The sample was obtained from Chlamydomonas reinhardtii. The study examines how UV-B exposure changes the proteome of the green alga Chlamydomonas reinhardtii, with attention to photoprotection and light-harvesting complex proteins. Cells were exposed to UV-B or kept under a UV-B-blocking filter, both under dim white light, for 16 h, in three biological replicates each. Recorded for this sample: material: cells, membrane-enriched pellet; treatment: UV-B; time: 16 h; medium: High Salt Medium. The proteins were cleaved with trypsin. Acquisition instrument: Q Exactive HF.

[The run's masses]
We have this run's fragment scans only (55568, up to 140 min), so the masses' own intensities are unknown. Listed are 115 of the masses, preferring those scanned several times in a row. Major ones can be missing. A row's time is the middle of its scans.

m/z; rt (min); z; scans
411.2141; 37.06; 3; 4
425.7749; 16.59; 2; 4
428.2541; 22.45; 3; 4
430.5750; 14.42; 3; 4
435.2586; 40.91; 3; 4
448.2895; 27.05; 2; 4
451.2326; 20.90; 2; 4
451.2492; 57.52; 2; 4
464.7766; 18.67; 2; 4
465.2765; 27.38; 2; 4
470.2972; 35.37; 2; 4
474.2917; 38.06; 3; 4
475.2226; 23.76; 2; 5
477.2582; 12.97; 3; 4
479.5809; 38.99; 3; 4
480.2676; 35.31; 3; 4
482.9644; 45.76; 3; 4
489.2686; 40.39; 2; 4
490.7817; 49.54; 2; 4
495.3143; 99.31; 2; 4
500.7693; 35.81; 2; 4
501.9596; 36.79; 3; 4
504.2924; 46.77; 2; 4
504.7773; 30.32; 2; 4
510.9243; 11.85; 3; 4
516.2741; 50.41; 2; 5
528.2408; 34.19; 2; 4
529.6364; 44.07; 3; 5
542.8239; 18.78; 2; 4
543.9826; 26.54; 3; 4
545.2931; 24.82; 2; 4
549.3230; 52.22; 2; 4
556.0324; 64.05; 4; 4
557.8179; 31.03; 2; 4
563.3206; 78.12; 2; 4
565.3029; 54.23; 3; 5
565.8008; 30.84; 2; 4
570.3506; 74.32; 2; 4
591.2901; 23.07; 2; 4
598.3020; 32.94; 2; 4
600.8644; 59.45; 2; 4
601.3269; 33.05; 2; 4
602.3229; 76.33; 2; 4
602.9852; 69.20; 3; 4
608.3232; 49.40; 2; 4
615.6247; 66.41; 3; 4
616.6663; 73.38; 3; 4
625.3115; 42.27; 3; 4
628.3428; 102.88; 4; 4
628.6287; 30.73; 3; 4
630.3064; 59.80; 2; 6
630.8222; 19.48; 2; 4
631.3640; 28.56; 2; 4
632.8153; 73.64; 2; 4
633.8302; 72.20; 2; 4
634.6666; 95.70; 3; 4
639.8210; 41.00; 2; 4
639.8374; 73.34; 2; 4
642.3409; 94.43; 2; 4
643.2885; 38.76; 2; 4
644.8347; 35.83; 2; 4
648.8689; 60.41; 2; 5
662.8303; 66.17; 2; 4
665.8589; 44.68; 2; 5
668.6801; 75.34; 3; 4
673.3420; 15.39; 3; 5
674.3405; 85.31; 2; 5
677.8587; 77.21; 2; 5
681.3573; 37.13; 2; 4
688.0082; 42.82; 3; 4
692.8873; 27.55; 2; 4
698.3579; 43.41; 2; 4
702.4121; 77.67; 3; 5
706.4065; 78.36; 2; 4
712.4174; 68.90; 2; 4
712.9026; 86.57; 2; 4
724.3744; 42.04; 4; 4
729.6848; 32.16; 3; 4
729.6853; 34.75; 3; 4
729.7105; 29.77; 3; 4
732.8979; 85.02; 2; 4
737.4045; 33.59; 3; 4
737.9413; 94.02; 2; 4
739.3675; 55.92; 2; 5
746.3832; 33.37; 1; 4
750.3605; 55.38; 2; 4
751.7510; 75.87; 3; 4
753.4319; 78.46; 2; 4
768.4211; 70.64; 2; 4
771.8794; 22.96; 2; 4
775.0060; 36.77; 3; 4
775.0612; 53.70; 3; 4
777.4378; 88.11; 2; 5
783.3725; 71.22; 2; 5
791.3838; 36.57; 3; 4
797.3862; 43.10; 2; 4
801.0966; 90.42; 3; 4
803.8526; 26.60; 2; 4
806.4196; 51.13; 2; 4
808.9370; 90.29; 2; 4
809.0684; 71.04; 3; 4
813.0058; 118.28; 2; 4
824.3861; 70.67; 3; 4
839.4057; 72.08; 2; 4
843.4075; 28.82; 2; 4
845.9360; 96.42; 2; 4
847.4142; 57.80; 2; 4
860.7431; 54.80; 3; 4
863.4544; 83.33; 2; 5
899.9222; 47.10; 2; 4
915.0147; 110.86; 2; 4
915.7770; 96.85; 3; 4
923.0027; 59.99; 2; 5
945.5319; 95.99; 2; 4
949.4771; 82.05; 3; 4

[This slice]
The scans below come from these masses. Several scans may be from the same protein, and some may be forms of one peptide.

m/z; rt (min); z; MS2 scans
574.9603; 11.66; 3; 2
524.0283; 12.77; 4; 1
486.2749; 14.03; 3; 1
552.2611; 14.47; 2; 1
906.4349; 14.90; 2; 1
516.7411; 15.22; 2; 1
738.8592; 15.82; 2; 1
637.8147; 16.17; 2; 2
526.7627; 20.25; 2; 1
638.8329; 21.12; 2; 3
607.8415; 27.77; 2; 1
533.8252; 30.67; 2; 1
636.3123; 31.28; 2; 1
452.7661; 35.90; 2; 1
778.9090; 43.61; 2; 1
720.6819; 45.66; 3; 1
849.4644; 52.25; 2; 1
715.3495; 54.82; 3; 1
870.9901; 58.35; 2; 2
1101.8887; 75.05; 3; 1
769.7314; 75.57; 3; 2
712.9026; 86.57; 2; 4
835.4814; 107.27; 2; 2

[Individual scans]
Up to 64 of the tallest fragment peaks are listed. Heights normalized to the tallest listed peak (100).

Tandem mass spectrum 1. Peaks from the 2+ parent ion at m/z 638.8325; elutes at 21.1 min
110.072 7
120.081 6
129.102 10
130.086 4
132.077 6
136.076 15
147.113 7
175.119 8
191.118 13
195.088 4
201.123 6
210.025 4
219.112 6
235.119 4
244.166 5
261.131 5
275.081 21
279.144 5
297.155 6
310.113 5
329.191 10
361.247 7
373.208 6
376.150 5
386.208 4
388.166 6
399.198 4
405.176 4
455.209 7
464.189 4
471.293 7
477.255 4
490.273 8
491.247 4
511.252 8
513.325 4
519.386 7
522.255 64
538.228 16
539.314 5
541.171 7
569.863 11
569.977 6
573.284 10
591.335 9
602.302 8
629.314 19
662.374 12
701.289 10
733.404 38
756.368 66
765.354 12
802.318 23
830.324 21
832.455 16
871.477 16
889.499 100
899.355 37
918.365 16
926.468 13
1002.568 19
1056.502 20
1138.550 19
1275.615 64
Top hit: NC[+57.0215]IGVAATETLK (99%)
Source protein: Homoserine kinase (CHLRE_02g082250v5, A8I826)
Explained peaks: {"147.113": "y1", "361.247": "y3", "591.335": "y5", "662.374": "y6", "733.404": "y7", "889.499": "y9", "275.081": "b2", "388.166": "b3", "129.102": "y1-H2O", "130.086": "y1-NH3"}
Looks chimeric with: AFEGIPHPYDK (2+, m/z 637.31): b2 219.112, b4 405.176, y4 522.255, y6 756.368, y8 926.468

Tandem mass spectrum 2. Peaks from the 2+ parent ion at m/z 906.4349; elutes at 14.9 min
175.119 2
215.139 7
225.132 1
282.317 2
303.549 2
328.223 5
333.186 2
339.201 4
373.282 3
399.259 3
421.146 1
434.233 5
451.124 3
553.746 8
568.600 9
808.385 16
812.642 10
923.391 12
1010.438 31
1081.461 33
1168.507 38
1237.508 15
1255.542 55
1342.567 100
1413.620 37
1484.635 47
Top hit: TLLAASSSASDSASETASR (99%)
Source protein: Argonaute-like protein (CHLRE_16g689647v5, A0A2K3CW87)
Explained peaks: {"175.119": "y1", "333.186": "y3", "434.233": "y4", "808.385": "y8", "923.391": "y9", "1010.438": "y10", "1081.461": "y11", "1168.507": "y12", "1255.542": "y13", "1342.567": "y14", "1413.620": "y15", "1484.635": "y16", "215.139": "b2", "328.223": "b3", "399.259": "b4", "1237.508": "y13-H2O"}

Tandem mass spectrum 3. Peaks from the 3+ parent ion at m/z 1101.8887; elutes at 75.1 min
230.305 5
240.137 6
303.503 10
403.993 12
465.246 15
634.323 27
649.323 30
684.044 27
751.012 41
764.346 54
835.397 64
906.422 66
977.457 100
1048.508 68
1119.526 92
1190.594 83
Top hit: AAATATTSTATVATAAPAAAATAAAGAAAAAADTASGSAR (60%)
Source protein: Uncharacterized protein (CHLRE_24g755497v5, A0A2K3CN34), if the peptide is right
Explained peaks: {"649.323": "y7", "764.346": "y8", "835.397": "y9", "906.422": "y10", "977.457": "y11", "1048.508": "y12", "1119.526": "y13", "1190.594": "y14"}

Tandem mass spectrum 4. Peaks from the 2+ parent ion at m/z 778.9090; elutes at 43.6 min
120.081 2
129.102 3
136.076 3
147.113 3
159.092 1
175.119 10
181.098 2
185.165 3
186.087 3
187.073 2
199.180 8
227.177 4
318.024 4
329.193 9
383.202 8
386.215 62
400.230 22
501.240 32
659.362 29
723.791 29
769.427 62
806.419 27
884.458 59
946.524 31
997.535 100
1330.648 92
Top hit: IIDSMIDAGLQPGAR (90%)
Source protein: Uncharacterized protein (CHLRE_12g497350v5, A0A2K3D3G3)
Explained peaks: {"175.119": "y1", "400.230": "y4", "769.427": "y8", "884.458": "y9", "997.535": "y10", "1330.648": "y13", "227.177": "b2", "383.202": "y4-NH3", "199.180": "a2", "187.073": "int. DA"}

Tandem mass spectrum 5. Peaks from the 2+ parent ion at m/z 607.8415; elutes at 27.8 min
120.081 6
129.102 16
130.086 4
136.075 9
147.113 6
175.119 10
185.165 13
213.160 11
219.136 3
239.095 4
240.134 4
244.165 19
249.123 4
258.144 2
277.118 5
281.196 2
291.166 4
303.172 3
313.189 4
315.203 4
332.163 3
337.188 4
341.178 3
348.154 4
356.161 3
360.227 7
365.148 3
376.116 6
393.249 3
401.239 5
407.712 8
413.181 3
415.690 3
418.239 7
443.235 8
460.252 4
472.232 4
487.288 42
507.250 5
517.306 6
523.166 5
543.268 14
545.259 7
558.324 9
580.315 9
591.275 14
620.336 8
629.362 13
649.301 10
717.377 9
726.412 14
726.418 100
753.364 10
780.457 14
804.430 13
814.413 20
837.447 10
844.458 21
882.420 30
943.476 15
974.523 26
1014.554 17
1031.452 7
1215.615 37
Top hit: VIFEPAAPVGSK (99%)
Source protein: DUF952 domain-containing protein (CHLRE_06g261350v5, A0A2K3DMR1)
Explained peaks: {"147.113": "y1", "291.166": "y3", "487.288": "y5", "558.324": "y6", "629.362": "y7", "726.412": "y8", "213.160": "b2", "360.227": "b3", "129.102": "y1-H2O", "130.086": "y1-NH3", "837.447": "y9-H2O", "185.165": "a2", "120.081": "F immonium"}

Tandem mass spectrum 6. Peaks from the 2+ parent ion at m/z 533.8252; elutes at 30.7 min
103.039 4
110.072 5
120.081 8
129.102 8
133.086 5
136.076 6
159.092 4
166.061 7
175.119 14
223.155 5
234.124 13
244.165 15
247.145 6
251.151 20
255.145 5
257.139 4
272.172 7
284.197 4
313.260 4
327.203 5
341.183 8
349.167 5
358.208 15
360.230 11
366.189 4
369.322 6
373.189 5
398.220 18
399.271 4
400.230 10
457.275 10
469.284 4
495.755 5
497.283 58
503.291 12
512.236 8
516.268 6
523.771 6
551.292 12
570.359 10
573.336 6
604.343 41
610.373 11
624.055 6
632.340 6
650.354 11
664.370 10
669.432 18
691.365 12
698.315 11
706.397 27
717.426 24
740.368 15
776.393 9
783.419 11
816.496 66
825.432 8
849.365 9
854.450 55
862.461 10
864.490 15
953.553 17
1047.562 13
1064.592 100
Top hit: LHFVLVNPK (99%)
Source protein: Homoserine kinase (CHLRE_02g082250v5, A8I826)
Explained peaks: {"244.165": "y2", "358.208": "y3", "457.275": "y4", "570.359": "y5", "669.432": "y6", "816.496": "y7", "953.553": "y8", "251.151": "b2", "398.220": "b3", "497.283": "b4", "610.373": "b5", "129.102": "y1-H2O", "341.183": "y3-NH3", "223.155": "a2", "327.203": "int. LVN", "360.230": "int. FVL", "110.072": "H immonium", "120.081": "F immonium"}

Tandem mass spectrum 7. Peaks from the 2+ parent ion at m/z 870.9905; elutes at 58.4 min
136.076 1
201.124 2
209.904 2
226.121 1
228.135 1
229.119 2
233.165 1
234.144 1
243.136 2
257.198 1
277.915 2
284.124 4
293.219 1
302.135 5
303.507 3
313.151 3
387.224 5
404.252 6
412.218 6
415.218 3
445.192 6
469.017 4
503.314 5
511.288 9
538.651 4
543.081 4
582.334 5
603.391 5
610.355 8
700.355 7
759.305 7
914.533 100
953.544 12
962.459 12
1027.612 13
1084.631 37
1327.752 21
Top hit: VSDIELGIPSQVVVASK (99%)
Source protein: Argonaute-like protein (CHLRE_16g689647v5, A0A2K3CW87)
Explained peaks: {"234.144": "y2", "404.252": "y4", "503.314": "y5", "914.533": "y9", "1027.612": "y10", "1084.631": "y11", "302.135": "b3", "415.218": "b4", "387.224": "y4-NH3", "284.124": "b3-H2O", "201.124": "int. DI-CO", "228.135": "int. QV", "229.119": "int. DI", "313.151": "int. PSQ", "412.218": "int. PSQV", "445.192": "int. SDIE", "511.288": "int. PSQVV", "610.355": "int. PSQVVV"}

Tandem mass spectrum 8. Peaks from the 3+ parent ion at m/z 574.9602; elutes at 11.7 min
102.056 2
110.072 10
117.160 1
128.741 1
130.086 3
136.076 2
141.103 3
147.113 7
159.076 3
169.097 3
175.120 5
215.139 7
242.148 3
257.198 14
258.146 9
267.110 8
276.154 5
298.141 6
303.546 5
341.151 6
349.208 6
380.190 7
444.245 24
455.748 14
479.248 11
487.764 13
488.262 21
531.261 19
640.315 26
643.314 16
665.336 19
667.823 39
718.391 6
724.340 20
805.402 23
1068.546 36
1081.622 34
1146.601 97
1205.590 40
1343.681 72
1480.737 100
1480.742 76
Top hit: LEHGEVIRDETPAEK (99%)
Source protein: Uncharacterized protein (CHLRE_16g688050v5, A0A2K3CUK8)
Explained peaks: {"147.113": "y1", "276.154": "y2", "444.245": "y4", "1343.681": "y12", "1480.737": "y13", "805.402": "y14^2", "380.190": "b3", "640.315": "b11^2", "130.086": "y1-NH3", "258.146": "y2-H2O", "215.139": "a2", "298.141": "int. PAE", "102.056": "E immonium", "110.072": "H immonium"}

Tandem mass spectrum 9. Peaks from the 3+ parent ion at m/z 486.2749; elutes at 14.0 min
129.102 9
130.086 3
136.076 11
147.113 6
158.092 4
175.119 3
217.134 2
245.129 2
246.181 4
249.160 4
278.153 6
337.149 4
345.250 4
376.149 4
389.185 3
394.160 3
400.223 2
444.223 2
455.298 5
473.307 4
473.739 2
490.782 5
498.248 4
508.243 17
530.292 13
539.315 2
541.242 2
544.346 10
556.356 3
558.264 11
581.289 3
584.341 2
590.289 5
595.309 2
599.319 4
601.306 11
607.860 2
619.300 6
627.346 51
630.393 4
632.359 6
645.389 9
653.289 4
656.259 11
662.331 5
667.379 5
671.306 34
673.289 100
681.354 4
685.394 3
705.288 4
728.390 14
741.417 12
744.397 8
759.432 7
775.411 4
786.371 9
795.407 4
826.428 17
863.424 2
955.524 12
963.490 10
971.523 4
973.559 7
Top hit: NAGKLDVNTAQVVK (99%)
Source protein: Homoserine kinase (CHLRE_02g082250v5, A8I826)
Explained peaks: {"147.113": "y1", "246.181": "y2", "345.250": "y3", "473.307": "y4", "544.346": "y5", "645.389": "y6", "759.432": "y7", "607.860": "y11^2", "599.319": "b6", "129.102": "y1-H2O", "130.086": "y1-NH3", "455.298": "y4-H2O", "741.417": "y7-H2O", "955.524": "y9-H2O", "681.354": "b7-NH3", "795.407": "b8-NH3", "158.092": "a2"}
Looks chimeric with: TREGNDLYTEMK (3+, m/z 486.23): y2 278.153, b4 444.223, y4 508.243, b5 558.264, y5 671.306, b6 673.289, b7 786.371

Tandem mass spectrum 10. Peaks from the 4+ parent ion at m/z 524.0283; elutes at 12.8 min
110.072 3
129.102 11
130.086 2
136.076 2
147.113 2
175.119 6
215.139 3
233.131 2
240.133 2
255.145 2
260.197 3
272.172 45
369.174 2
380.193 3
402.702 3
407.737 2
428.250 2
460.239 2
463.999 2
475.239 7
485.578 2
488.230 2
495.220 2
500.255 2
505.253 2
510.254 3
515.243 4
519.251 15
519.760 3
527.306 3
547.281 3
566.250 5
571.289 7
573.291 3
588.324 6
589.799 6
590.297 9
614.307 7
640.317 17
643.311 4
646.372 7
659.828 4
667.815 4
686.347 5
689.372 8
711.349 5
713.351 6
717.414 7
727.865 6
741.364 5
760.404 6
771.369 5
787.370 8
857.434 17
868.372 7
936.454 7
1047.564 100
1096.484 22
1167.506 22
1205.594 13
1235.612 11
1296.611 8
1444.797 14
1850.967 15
Against scan 8, this peptide measures about 370.23 Da heavier. The peaks in common include that scan's b3, b11^2 and y1. Moved by the same mass: scan 8's y2 to 646.372 (y5 here), y13 to 1850.967 (y16 here).
Top hit: LEHGEVIRDETPAEKELK (99%)
Source protein: Uncharacterized protein (CHLRE_16g688050v5, A0A2K3CUK8)
Explained peaks: {"147.113": "y1", "260.197": "y2", "646.372": "y5", "717.414": "y6", "407.737": "y7^2", "1850.967": "y16", "380.193": "b3", "566.250": "b5", "589.799": "b10^2", "640.317": "b11^2", "129.102": "y1-H2O", "130.086": "y1-NH3", "571.289": "y10-H2O^2", "760.404": "b7-H2O", "215.139": "a2", "110.072": "H immonium", "590.297": "b10^2 isotope"}

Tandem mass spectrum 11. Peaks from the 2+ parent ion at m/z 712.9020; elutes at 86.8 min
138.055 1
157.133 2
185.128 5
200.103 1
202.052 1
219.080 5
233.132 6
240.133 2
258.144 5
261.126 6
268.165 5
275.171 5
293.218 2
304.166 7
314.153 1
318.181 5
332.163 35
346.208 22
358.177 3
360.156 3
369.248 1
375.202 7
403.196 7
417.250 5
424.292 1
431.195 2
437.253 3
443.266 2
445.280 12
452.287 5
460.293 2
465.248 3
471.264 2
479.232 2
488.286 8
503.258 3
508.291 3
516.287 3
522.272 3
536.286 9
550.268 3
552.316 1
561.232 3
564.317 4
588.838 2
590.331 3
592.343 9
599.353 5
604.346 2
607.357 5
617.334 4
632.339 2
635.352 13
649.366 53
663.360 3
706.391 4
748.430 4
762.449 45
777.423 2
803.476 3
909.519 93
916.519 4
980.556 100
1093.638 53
Top hit: LAM[+15.9949]LAFLGFVAQK (99%)
Source protein: Chlorophyll a-b binding protein, chloroplastic (LhcI-4, Q75VY7)
Explained peaks: {"275.171": "y2", "346.208": "y3", "445.280": "y4", "592.343": "y5", "649.366": "y6", "762.449": "y7", "909.519": "y8", "980.556": "y9", "1093.638": "y10", "185.128": "b2", "332.163": "b3", "516.287": "b5", "663.360": "b6", "258.144": "y2-NH3", "632.339": "y6-NH3", "268.165": "b3-CH4SO", "314.153": "b3-H2O", "452.287": "b5-CH4SO", "599.353": "b6-CH4SO", "157.133": "a2", "304.166": "a3", "200.103": "int. AQ", "219.080": "int. AM[+15.9949]", "233.132": "int. M[+15.9949]L-CO", "261.126": "int. M[+15.9949]L", "318.181": "int. FLG", "375.202": "int. GFVA", "417.250": "int. LGFV", "465.248": "int. FLGF", "479.232": "int. M[+15.9949]LAF"}

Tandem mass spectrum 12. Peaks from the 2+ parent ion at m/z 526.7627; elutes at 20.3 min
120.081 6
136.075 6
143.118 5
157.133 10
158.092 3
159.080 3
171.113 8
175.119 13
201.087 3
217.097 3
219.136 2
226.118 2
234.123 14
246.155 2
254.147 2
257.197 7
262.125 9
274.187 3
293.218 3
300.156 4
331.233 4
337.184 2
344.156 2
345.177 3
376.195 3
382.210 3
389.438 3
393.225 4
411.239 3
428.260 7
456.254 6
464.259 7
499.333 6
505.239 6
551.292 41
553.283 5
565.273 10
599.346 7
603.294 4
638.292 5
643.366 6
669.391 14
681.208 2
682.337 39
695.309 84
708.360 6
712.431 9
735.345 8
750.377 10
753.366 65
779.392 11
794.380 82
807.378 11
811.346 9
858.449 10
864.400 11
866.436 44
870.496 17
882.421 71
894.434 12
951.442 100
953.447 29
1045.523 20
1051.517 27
Top hit: VAEAMSAAFR (99%)
Source protein: Homoserine kinase (CHLRE_02g082250v5, A8I826)
Explained peaks: {"175.119": "y1", "393.225": "y3", "464.259": "y4", "551.292": "y5", "682.337": "y6", "753.366": "y7", "882.421": "y8", "953.447": "y9", "171.113": "b2", "300.156": "b3", "158.092": "y1-NH3", "376.195": "y3-NH3", "864.400": "y8-H2O", "143.118": "a2", "120.081": "F immonium"}

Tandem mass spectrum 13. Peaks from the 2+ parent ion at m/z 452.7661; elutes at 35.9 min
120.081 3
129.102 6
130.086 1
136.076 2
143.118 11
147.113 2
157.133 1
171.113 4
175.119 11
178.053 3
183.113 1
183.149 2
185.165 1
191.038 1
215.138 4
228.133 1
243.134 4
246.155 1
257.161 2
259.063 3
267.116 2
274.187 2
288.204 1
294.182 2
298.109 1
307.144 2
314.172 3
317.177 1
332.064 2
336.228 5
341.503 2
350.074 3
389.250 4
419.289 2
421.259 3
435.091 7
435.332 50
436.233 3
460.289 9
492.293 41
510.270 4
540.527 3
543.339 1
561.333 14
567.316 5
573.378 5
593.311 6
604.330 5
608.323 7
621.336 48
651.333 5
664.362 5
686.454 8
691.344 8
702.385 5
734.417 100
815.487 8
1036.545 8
Top hit: AVLEAFVR (99%)
Source protein: valine--tRNA ligase (CHLRE_12g537100v5, A0A2K3D577)
Explained peaks: {"175.119": "y1", "274.187": "y2", "421.259": "y3", "492.293": "y4", "621.336": "y5", "734.417": "y6", "171.113": "b2", "257.161": "y2-NH3", "143.118": "a2", "215.138": "int. LE-CO", "243.134": "int. LE", "314.172": "int. LEA", "120.081": "F immonium"}

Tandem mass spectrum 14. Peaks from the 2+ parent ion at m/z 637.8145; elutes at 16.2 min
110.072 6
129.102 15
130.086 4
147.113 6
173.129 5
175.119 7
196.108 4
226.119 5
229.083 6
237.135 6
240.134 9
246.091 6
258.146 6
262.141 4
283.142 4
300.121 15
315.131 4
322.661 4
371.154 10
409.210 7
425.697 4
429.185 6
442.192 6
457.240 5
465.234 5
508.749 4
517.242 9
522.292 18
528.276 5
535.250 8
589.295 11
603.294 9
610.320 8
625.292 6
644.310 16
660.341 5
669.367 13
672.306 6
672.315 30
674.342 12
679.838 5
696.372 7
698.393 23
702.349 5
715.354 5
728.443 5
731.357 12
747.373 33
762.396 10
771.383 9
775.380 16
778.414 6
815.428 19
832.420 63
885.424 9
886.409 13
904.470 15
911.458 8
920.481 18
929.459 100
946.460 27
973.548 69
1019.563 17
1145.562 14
Top hit: [+27.9949]-EAAAAASTGVEAAK (40%)
Source protein: Uncharacterized protein (CHLRE_24g755497v5, A0A2K3CN34), if the peptide is right
Explained peaks: {"147.113": "y1", "762.396": "y8", "904.470": "y10", "229.083": "b2", "300.121": "b3", "371.154": "b4", "442.192": "b5", "129.102": "y1-H2O", "130.086": "y1-NH3", "815.428": "y9-H2O"}

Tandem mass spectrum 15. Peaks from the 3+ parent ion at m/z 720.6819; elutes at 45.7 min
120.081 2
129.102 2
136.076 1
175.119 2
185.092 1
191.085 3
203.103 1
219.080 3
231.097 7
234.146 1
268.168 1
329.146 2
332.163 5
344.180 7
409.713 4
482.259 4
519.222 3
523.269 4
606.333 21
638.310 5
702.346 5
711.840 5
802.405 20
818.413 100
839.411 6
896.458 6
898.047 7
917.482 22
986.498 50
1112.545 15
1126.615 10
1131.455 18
Top hit: M[+15.9949]AIWGNHSTTQVPDFVNAR (90%)
Source protein: malate dehydrogenase (NADP(+)) (NADP-mdh, Q9FNS5)
Explained peaks: {"175.119": "y1", "606.333": "y5", "818.413": "y7", "409.713": "y7^2", "917.482": "y8", "523.269": "y9^2", "219.080": "b2", "332.163": "b3", "191.085": "a2", "185.092": "int. TT-H2O", "203.103": "int. TT", "120.081": "F immonium"}

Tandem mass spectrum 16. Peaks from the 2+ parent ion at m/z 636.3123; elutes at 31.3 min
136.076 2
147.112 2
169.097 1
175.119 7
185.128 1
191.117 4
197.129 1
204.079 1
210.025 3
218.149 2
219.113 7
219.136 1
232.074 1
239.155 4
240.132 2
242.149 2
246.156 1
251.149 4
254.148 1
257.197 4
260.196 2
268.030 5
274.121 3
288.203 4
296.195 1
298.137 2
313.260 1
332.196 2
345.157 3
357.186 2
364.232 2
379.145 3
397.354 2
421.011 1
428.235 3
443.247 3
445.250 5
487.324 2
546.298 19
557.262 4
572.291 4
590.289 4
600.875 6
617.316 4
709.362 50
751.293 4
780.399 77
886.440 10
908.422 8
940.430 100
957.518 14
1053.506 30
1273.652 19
Top hit: FALC[+57.0215]AYTAQAR (99%)
Source protein: valine--tRNA ligase (CHLRE_12g537100v5, A0A2K3D577)
Explained peaks: {"175.119": "y1", "246.156": "y2", "445.250": "y4", "546.298": "y5", "709.362": "y6", "780.399": "y7", "940.430": "y8", "1053.506": "y9", "219.113": "b2", "332.196": "b3", "357.186": "y3-NH3", "191.117": "a2", "185.128": "int. AL", "204.079": "int. C[+57.0215]A-CO", "232.074": "int. C[+57.0215]A", "274.121": "int. LC[+57.0215]", "345.157": "int. ALC[+57.0215]", "136.076": "Y immonium"}

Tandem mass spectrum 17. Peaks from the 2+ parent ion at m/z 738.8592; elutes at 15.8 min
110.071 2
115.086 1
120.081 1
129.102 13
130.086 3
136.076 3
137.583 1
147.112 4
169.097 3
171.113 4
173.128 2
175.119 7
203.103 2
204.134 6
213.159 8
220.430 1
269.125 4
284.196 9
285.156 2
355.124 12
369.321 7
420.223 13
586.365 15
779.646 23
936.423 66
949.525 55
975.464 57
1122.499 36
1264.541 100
Top hit: IVAAADC[+57.0215]GALDASSR (90%)
Source protein: Pherophorin domain-containing protein (CHLRE_16g654600v5, A0A2K3CT33)
Explained peaks: {"175.119": "y1", "420.223": "y4", "936.423": "y9", "1122.499": "y11", "1264.541": "y13", "213.159": "b2", "284.196": "b3", "171.113": "int. VA"}

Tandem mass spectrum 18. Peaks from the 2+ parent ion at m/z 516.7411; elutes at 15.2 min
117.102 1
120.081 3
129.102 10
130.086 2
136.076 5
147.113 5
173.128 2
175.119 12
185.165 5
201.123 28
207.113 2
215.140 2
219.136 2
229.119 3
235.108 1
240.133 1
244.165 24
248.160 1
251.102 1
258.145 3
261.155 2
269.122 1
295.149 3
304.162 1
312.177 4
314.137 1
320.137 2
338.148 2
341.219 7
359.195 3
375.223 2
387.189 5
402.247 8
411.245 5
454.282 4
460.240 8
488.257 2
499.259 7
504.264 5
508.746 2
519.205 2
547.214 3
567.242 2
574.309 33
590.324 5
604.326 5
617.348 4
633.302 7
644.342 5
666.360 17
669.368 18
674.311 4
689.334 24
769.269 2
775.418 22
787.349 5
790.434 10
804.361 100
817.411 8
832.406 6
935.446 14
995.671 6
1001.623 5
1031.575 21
Top hit: DIDDYVHR (99%)
Source protein: RNA helicase (CHLRE_10g427700v5, A0A2K3D9L7)
Explained peaks: {"175.119": "y1", "312.177": "y2", "411.245": "y3", "574.309": "y4", "689.334": "y5", "804.361": "y6", "229.119": "b2", "295.149": "y2-NH3", "201.123": "a2", "136.076": "Y immonium"}

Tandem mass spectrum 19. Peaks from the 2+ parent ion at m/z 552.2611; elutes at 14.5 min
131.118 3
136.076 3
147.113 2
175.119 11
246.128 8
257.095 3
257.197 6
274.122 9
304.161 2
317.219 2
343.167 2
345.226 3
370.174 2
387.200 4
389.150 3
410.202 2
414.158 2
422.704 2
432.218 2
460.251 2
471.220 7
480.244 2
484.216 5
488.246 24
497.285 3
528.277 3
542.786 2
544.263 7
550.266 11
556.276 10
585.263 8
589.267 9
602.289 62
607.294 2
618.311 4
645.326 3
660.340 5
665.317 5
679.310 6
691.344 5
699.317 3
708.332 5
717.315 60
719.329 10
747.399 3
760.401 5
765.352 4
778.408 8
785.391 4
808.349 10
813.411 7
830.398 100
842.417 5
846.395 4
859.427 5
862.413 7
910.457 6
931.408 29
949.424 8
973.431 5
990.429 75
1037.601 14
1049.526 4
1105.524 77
Top hit: IC[+57.0215]LDNPSER (99%)
Source protein: Uncharacterized protein (CHLRE_24g755497v5, A0A2K3CN34)
Explained peaks: {"175.119": "y1", "304.161": "y2", "488.246": "y4", "602.289": "y5", "717.315": "y6", "830.398": "y7", "990.429": "y8", "274.122": "b2", "471.220": "y4-NH3", "585.263": "y5-NH3", "246.128": "a2", "389.150": "int. C[+57.0215]LD", "414.158": "int. DNPS"}

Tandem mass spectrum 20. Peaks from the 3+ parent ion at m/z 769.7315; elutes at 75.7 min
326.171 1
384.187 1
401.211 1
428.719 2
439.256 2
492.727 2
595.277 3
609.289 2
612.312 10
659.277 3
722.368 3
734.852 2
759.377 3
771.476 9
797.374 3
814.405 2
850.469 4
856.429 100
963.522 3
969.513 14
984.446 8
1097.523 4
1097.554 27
Top hit: SC[+57.0215]KPGEPVELLQLPFPNPER (90%)
Source protein: Homoserine kinase (CHLRE_02g082250v5, A8I826)
Explained peaks: {"401.211": "y3", "612.312": "y5", "759.377": "y6", "856.429": "y7", "428.719": "y7^2", "969.513": "y8", "1097.554": "y9", "659.277": "b6", "984.446": "b9", "492.727": "b9^2", "1097.523": "b10", "384.187": "y3-NH3", "595.277": "y5-NH3", "326.171": "int. EPV", "439.256": "int. PVEL", "609.289": "int. PGEPVE"}

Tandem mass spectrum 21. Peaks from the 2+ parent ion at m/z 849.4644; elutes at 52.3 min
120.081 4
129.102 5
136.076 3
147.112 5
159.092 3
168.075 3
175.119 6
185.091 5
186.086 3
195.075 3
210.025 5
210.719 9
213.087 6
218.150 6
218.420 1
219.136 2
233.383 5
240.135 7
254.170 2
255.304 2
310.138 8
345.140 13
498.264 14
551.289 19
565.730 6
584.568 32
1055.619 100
Top hit: ETNLNAPAIKEWLAK (90%)
Source protein: 30S ribosomal protein S16, chloroplastic (CHLRE_12g494450v5, A8JDN8)
Explained peaks: {"147.112": "y1", "218.150": "y2", "1055.619": "y9", "345.140": "b3", "129.102": "y1-H2O", "213.087": "b2-H2O", "186.086": "int. NA", "240.135": "int. APA", "159.092": "W immonium"}

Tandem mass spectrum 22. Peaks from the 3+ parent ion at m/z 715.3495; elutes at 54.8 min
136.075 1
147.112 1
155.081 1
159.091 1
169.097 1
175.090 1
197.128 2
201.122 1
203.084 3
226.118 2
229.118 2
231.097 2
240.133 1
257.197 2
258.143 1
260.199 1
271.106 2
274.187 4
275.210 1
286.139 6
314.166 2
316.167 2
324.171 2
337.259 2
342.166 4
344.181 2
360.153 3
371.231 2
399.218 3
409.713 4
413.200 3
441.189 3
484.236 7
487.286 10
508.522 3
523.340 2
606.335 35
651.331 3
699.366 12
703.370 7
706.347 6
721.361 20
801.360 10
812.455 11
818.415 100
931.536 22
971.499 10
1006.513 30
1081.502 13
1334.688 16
Relative to scan 15, the neutral mass is about 16.00 Da lighter. Shared peaks include scan 15's y5, y7 and y7^2. Shifted by that mass: scan 15's b2 to 203.084, b3 to 316.167.
Top hit: MAIWGNHSTTQVPDFVNAR (90%)
Source protein: malate dehydrogenase (NADP(+)) (NADP-mdh, Q9FNS5)
Explained peaks: {"606.335": "y5", "721.361": "y6", "818.415": "y7", "409.713": "y7^2", "1334.688": "y12", "971.499": "y17^2", "203.084": "b2", "316.167": "b3", "484.236": "b4-H2O", "1081.502": "b10-H2O", "175.090": "a2", "197.128": "int. VP", "360.153": "int. PDF", "159.091": "W immonium"}

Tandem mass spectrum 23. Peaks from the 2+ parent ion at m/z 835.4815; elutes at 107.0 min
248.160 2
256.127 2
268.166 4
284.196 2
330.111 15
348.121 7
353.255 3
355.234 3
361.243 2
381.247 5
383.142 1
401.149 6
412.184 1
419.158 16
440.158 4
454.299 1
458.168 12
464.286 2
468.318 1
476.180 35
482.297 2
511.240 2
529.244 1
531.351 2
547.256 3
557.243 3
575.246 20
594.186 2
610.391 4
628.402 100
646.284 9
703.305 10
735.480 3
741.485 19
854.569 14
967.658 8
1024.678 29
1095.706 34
Top hit: [+27.9949]-TAM[+15.9949]AGVAGILIPGLLTK (90%)
Source protein: Chlorophyll a-b binding protein, chloroplastic (LhcI-4, Q75VY7)
Explained peaks: {"248.160": "y2", "361.243": "y3", "531.351": "y5", "628.402": "y6", "741.485": "y7", "854.569": "y8", "967.658": "y9", "1024.678": "y10", "1095.706": "y11", "348.121": "b3", "419.158": "b4", "476.180": "b5", "575.246": "b6", "646.284": "b7", "703.305": "b8", "610.391": "y6-H2O", "330.111": "b3-H2O", "401.149": "b4-H2O", "412.184": "b5-CH4SO", "458.168": "b5-H2O", "557.243": "b6-H2O", "547.256": "a6", "268.166": "int. IPG", "284.196": "int. GIL", "355.234": "int. AGIL", "381.247": "int. LIPG", "482.297": "int. PGLLT"}

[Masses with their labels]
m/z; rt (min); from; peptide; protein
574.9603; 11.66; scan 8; LEHGEVIRDETPAEK; Uncharacterized protein (A0A2K3CUK8)
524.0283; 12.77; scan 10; LEHGEVIRDETPAEKELK; Uncharacterized protein (A0A2K3CUK8)
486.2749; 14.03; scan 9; NAGKLDVNTAQVVK; Homoserine kinase (A8I826)
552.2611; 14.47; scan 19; IC[+57.0215]LDNPSER; Uncharacterized protein (A0A2K3CN34)
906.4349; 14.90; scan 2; TLLAASSSASDSASETASR; Argonaute-like protein (A0A2K3CW87)
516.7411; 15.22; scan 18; DIDDYVHR; RNA helicase (A0A2K3D9L7)
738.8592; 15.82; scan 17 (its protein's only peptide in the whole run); IVAAADC[+57.0215]GALDASSR; Pherophorin domain-containing protein (A0A2K3CT33) (rests on one peptide)
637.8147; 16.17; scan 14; [+27.9949]-EAAAAASTGVEAAK (only a guess); Uncharacterized protein (A0A2K3CN34), if the peptide is right
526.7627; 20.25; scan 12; VAEAMSAAFR; Homoserine kinase (A8I826)
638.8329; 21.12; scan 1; NC[+57.0215]IGVAATETLK; Homoserine kinase (A8I826)
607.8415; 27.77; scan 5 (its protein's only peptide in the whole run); VIFEPAAPVGSK; DUF952 domain-containing protein (A0A2K3DMR1) (rests on one peptide)
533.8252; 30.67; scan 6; LHFVLVNPK; Homoserine kinase (A8I826)
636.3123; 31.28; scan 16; FALC[+57.0215]AYTAQAR; valine--tRNA ligase (A0A2K3D577)
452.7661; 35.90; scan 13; AVLEAFVR; valine--tRNA ligase (A0A2K3D577)
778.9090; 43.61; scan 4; IIDSMIDAGLQPGAR; Uncharacterized protein (A0A2K3D3G3)
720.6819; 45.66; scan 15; M[+15.9949]AIWGNHSTTQVPDFVNAR; NADP-mdh
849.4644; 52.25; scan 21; ETNLNAPAIKEWLAK; 30S ribosomal protein S16, chloroplastic (A8JDN8)
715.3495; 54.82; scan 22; MAIWGNHSTTQVPDFVNAR; NADP-mdh
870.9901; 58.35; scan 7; VSDIELGIPSQVVVASK; Argonaute-like protein (A0A2K3CW87)
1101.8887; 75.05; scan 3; AAATATTSTATVATAAPAAAATAAAGAAAAAADTASGSAR (uncertain); Uncharacterized protein (A0A2K3CN34), if the peptide is right
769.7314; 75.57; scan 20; SC[+57.0215]KPGEPVELLQLPFPNPER; Homoserine kinase (A8I826)
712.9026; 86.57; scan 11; LAM[+15.9949]LAFLGFVAQK; LhcI-4
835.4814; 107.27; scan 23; [+27.9949]-TAM[+15.9949]AGVAGILIPGLLTK; LhcI-4

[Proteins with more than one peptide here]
- Scans 1, 6, 9, 12 and 20: 5 peptides of Homoserine kinase (CHLRE_02g082250v5, A8I826). These scans cover residues 104-115, 197-225 and 326-349 of its 358 residues.
- Scans 2 and 7: 2 peptides of Argonaute-like protein (CHLRE_16g689647v5, A0A2K3CW87). These scans cover residues 707-723 and 1003-1021 of its 1053 residues.
- Scans 8 and 10: 2 peptides of Uncharacterized protein (CHLRE_16g688050v5, A0A2K3CUK8). These scans cover residues 362-379 of its 503 residues.
- Scans 11 and 23: 2 peptides of Chlorophyll a-b binding protein, chloroplastic (LhcI-4, Q75VY7). These scans cover residues 79-95 and 198-210 of its 243 residues.
- Scans 13 and 16: 2 peptides of valine--tRNA ligase (CHLRE_12g537100v5, A0A2K3D577). These scans cover residues 476-483 and 950-960 of its 1299 residues.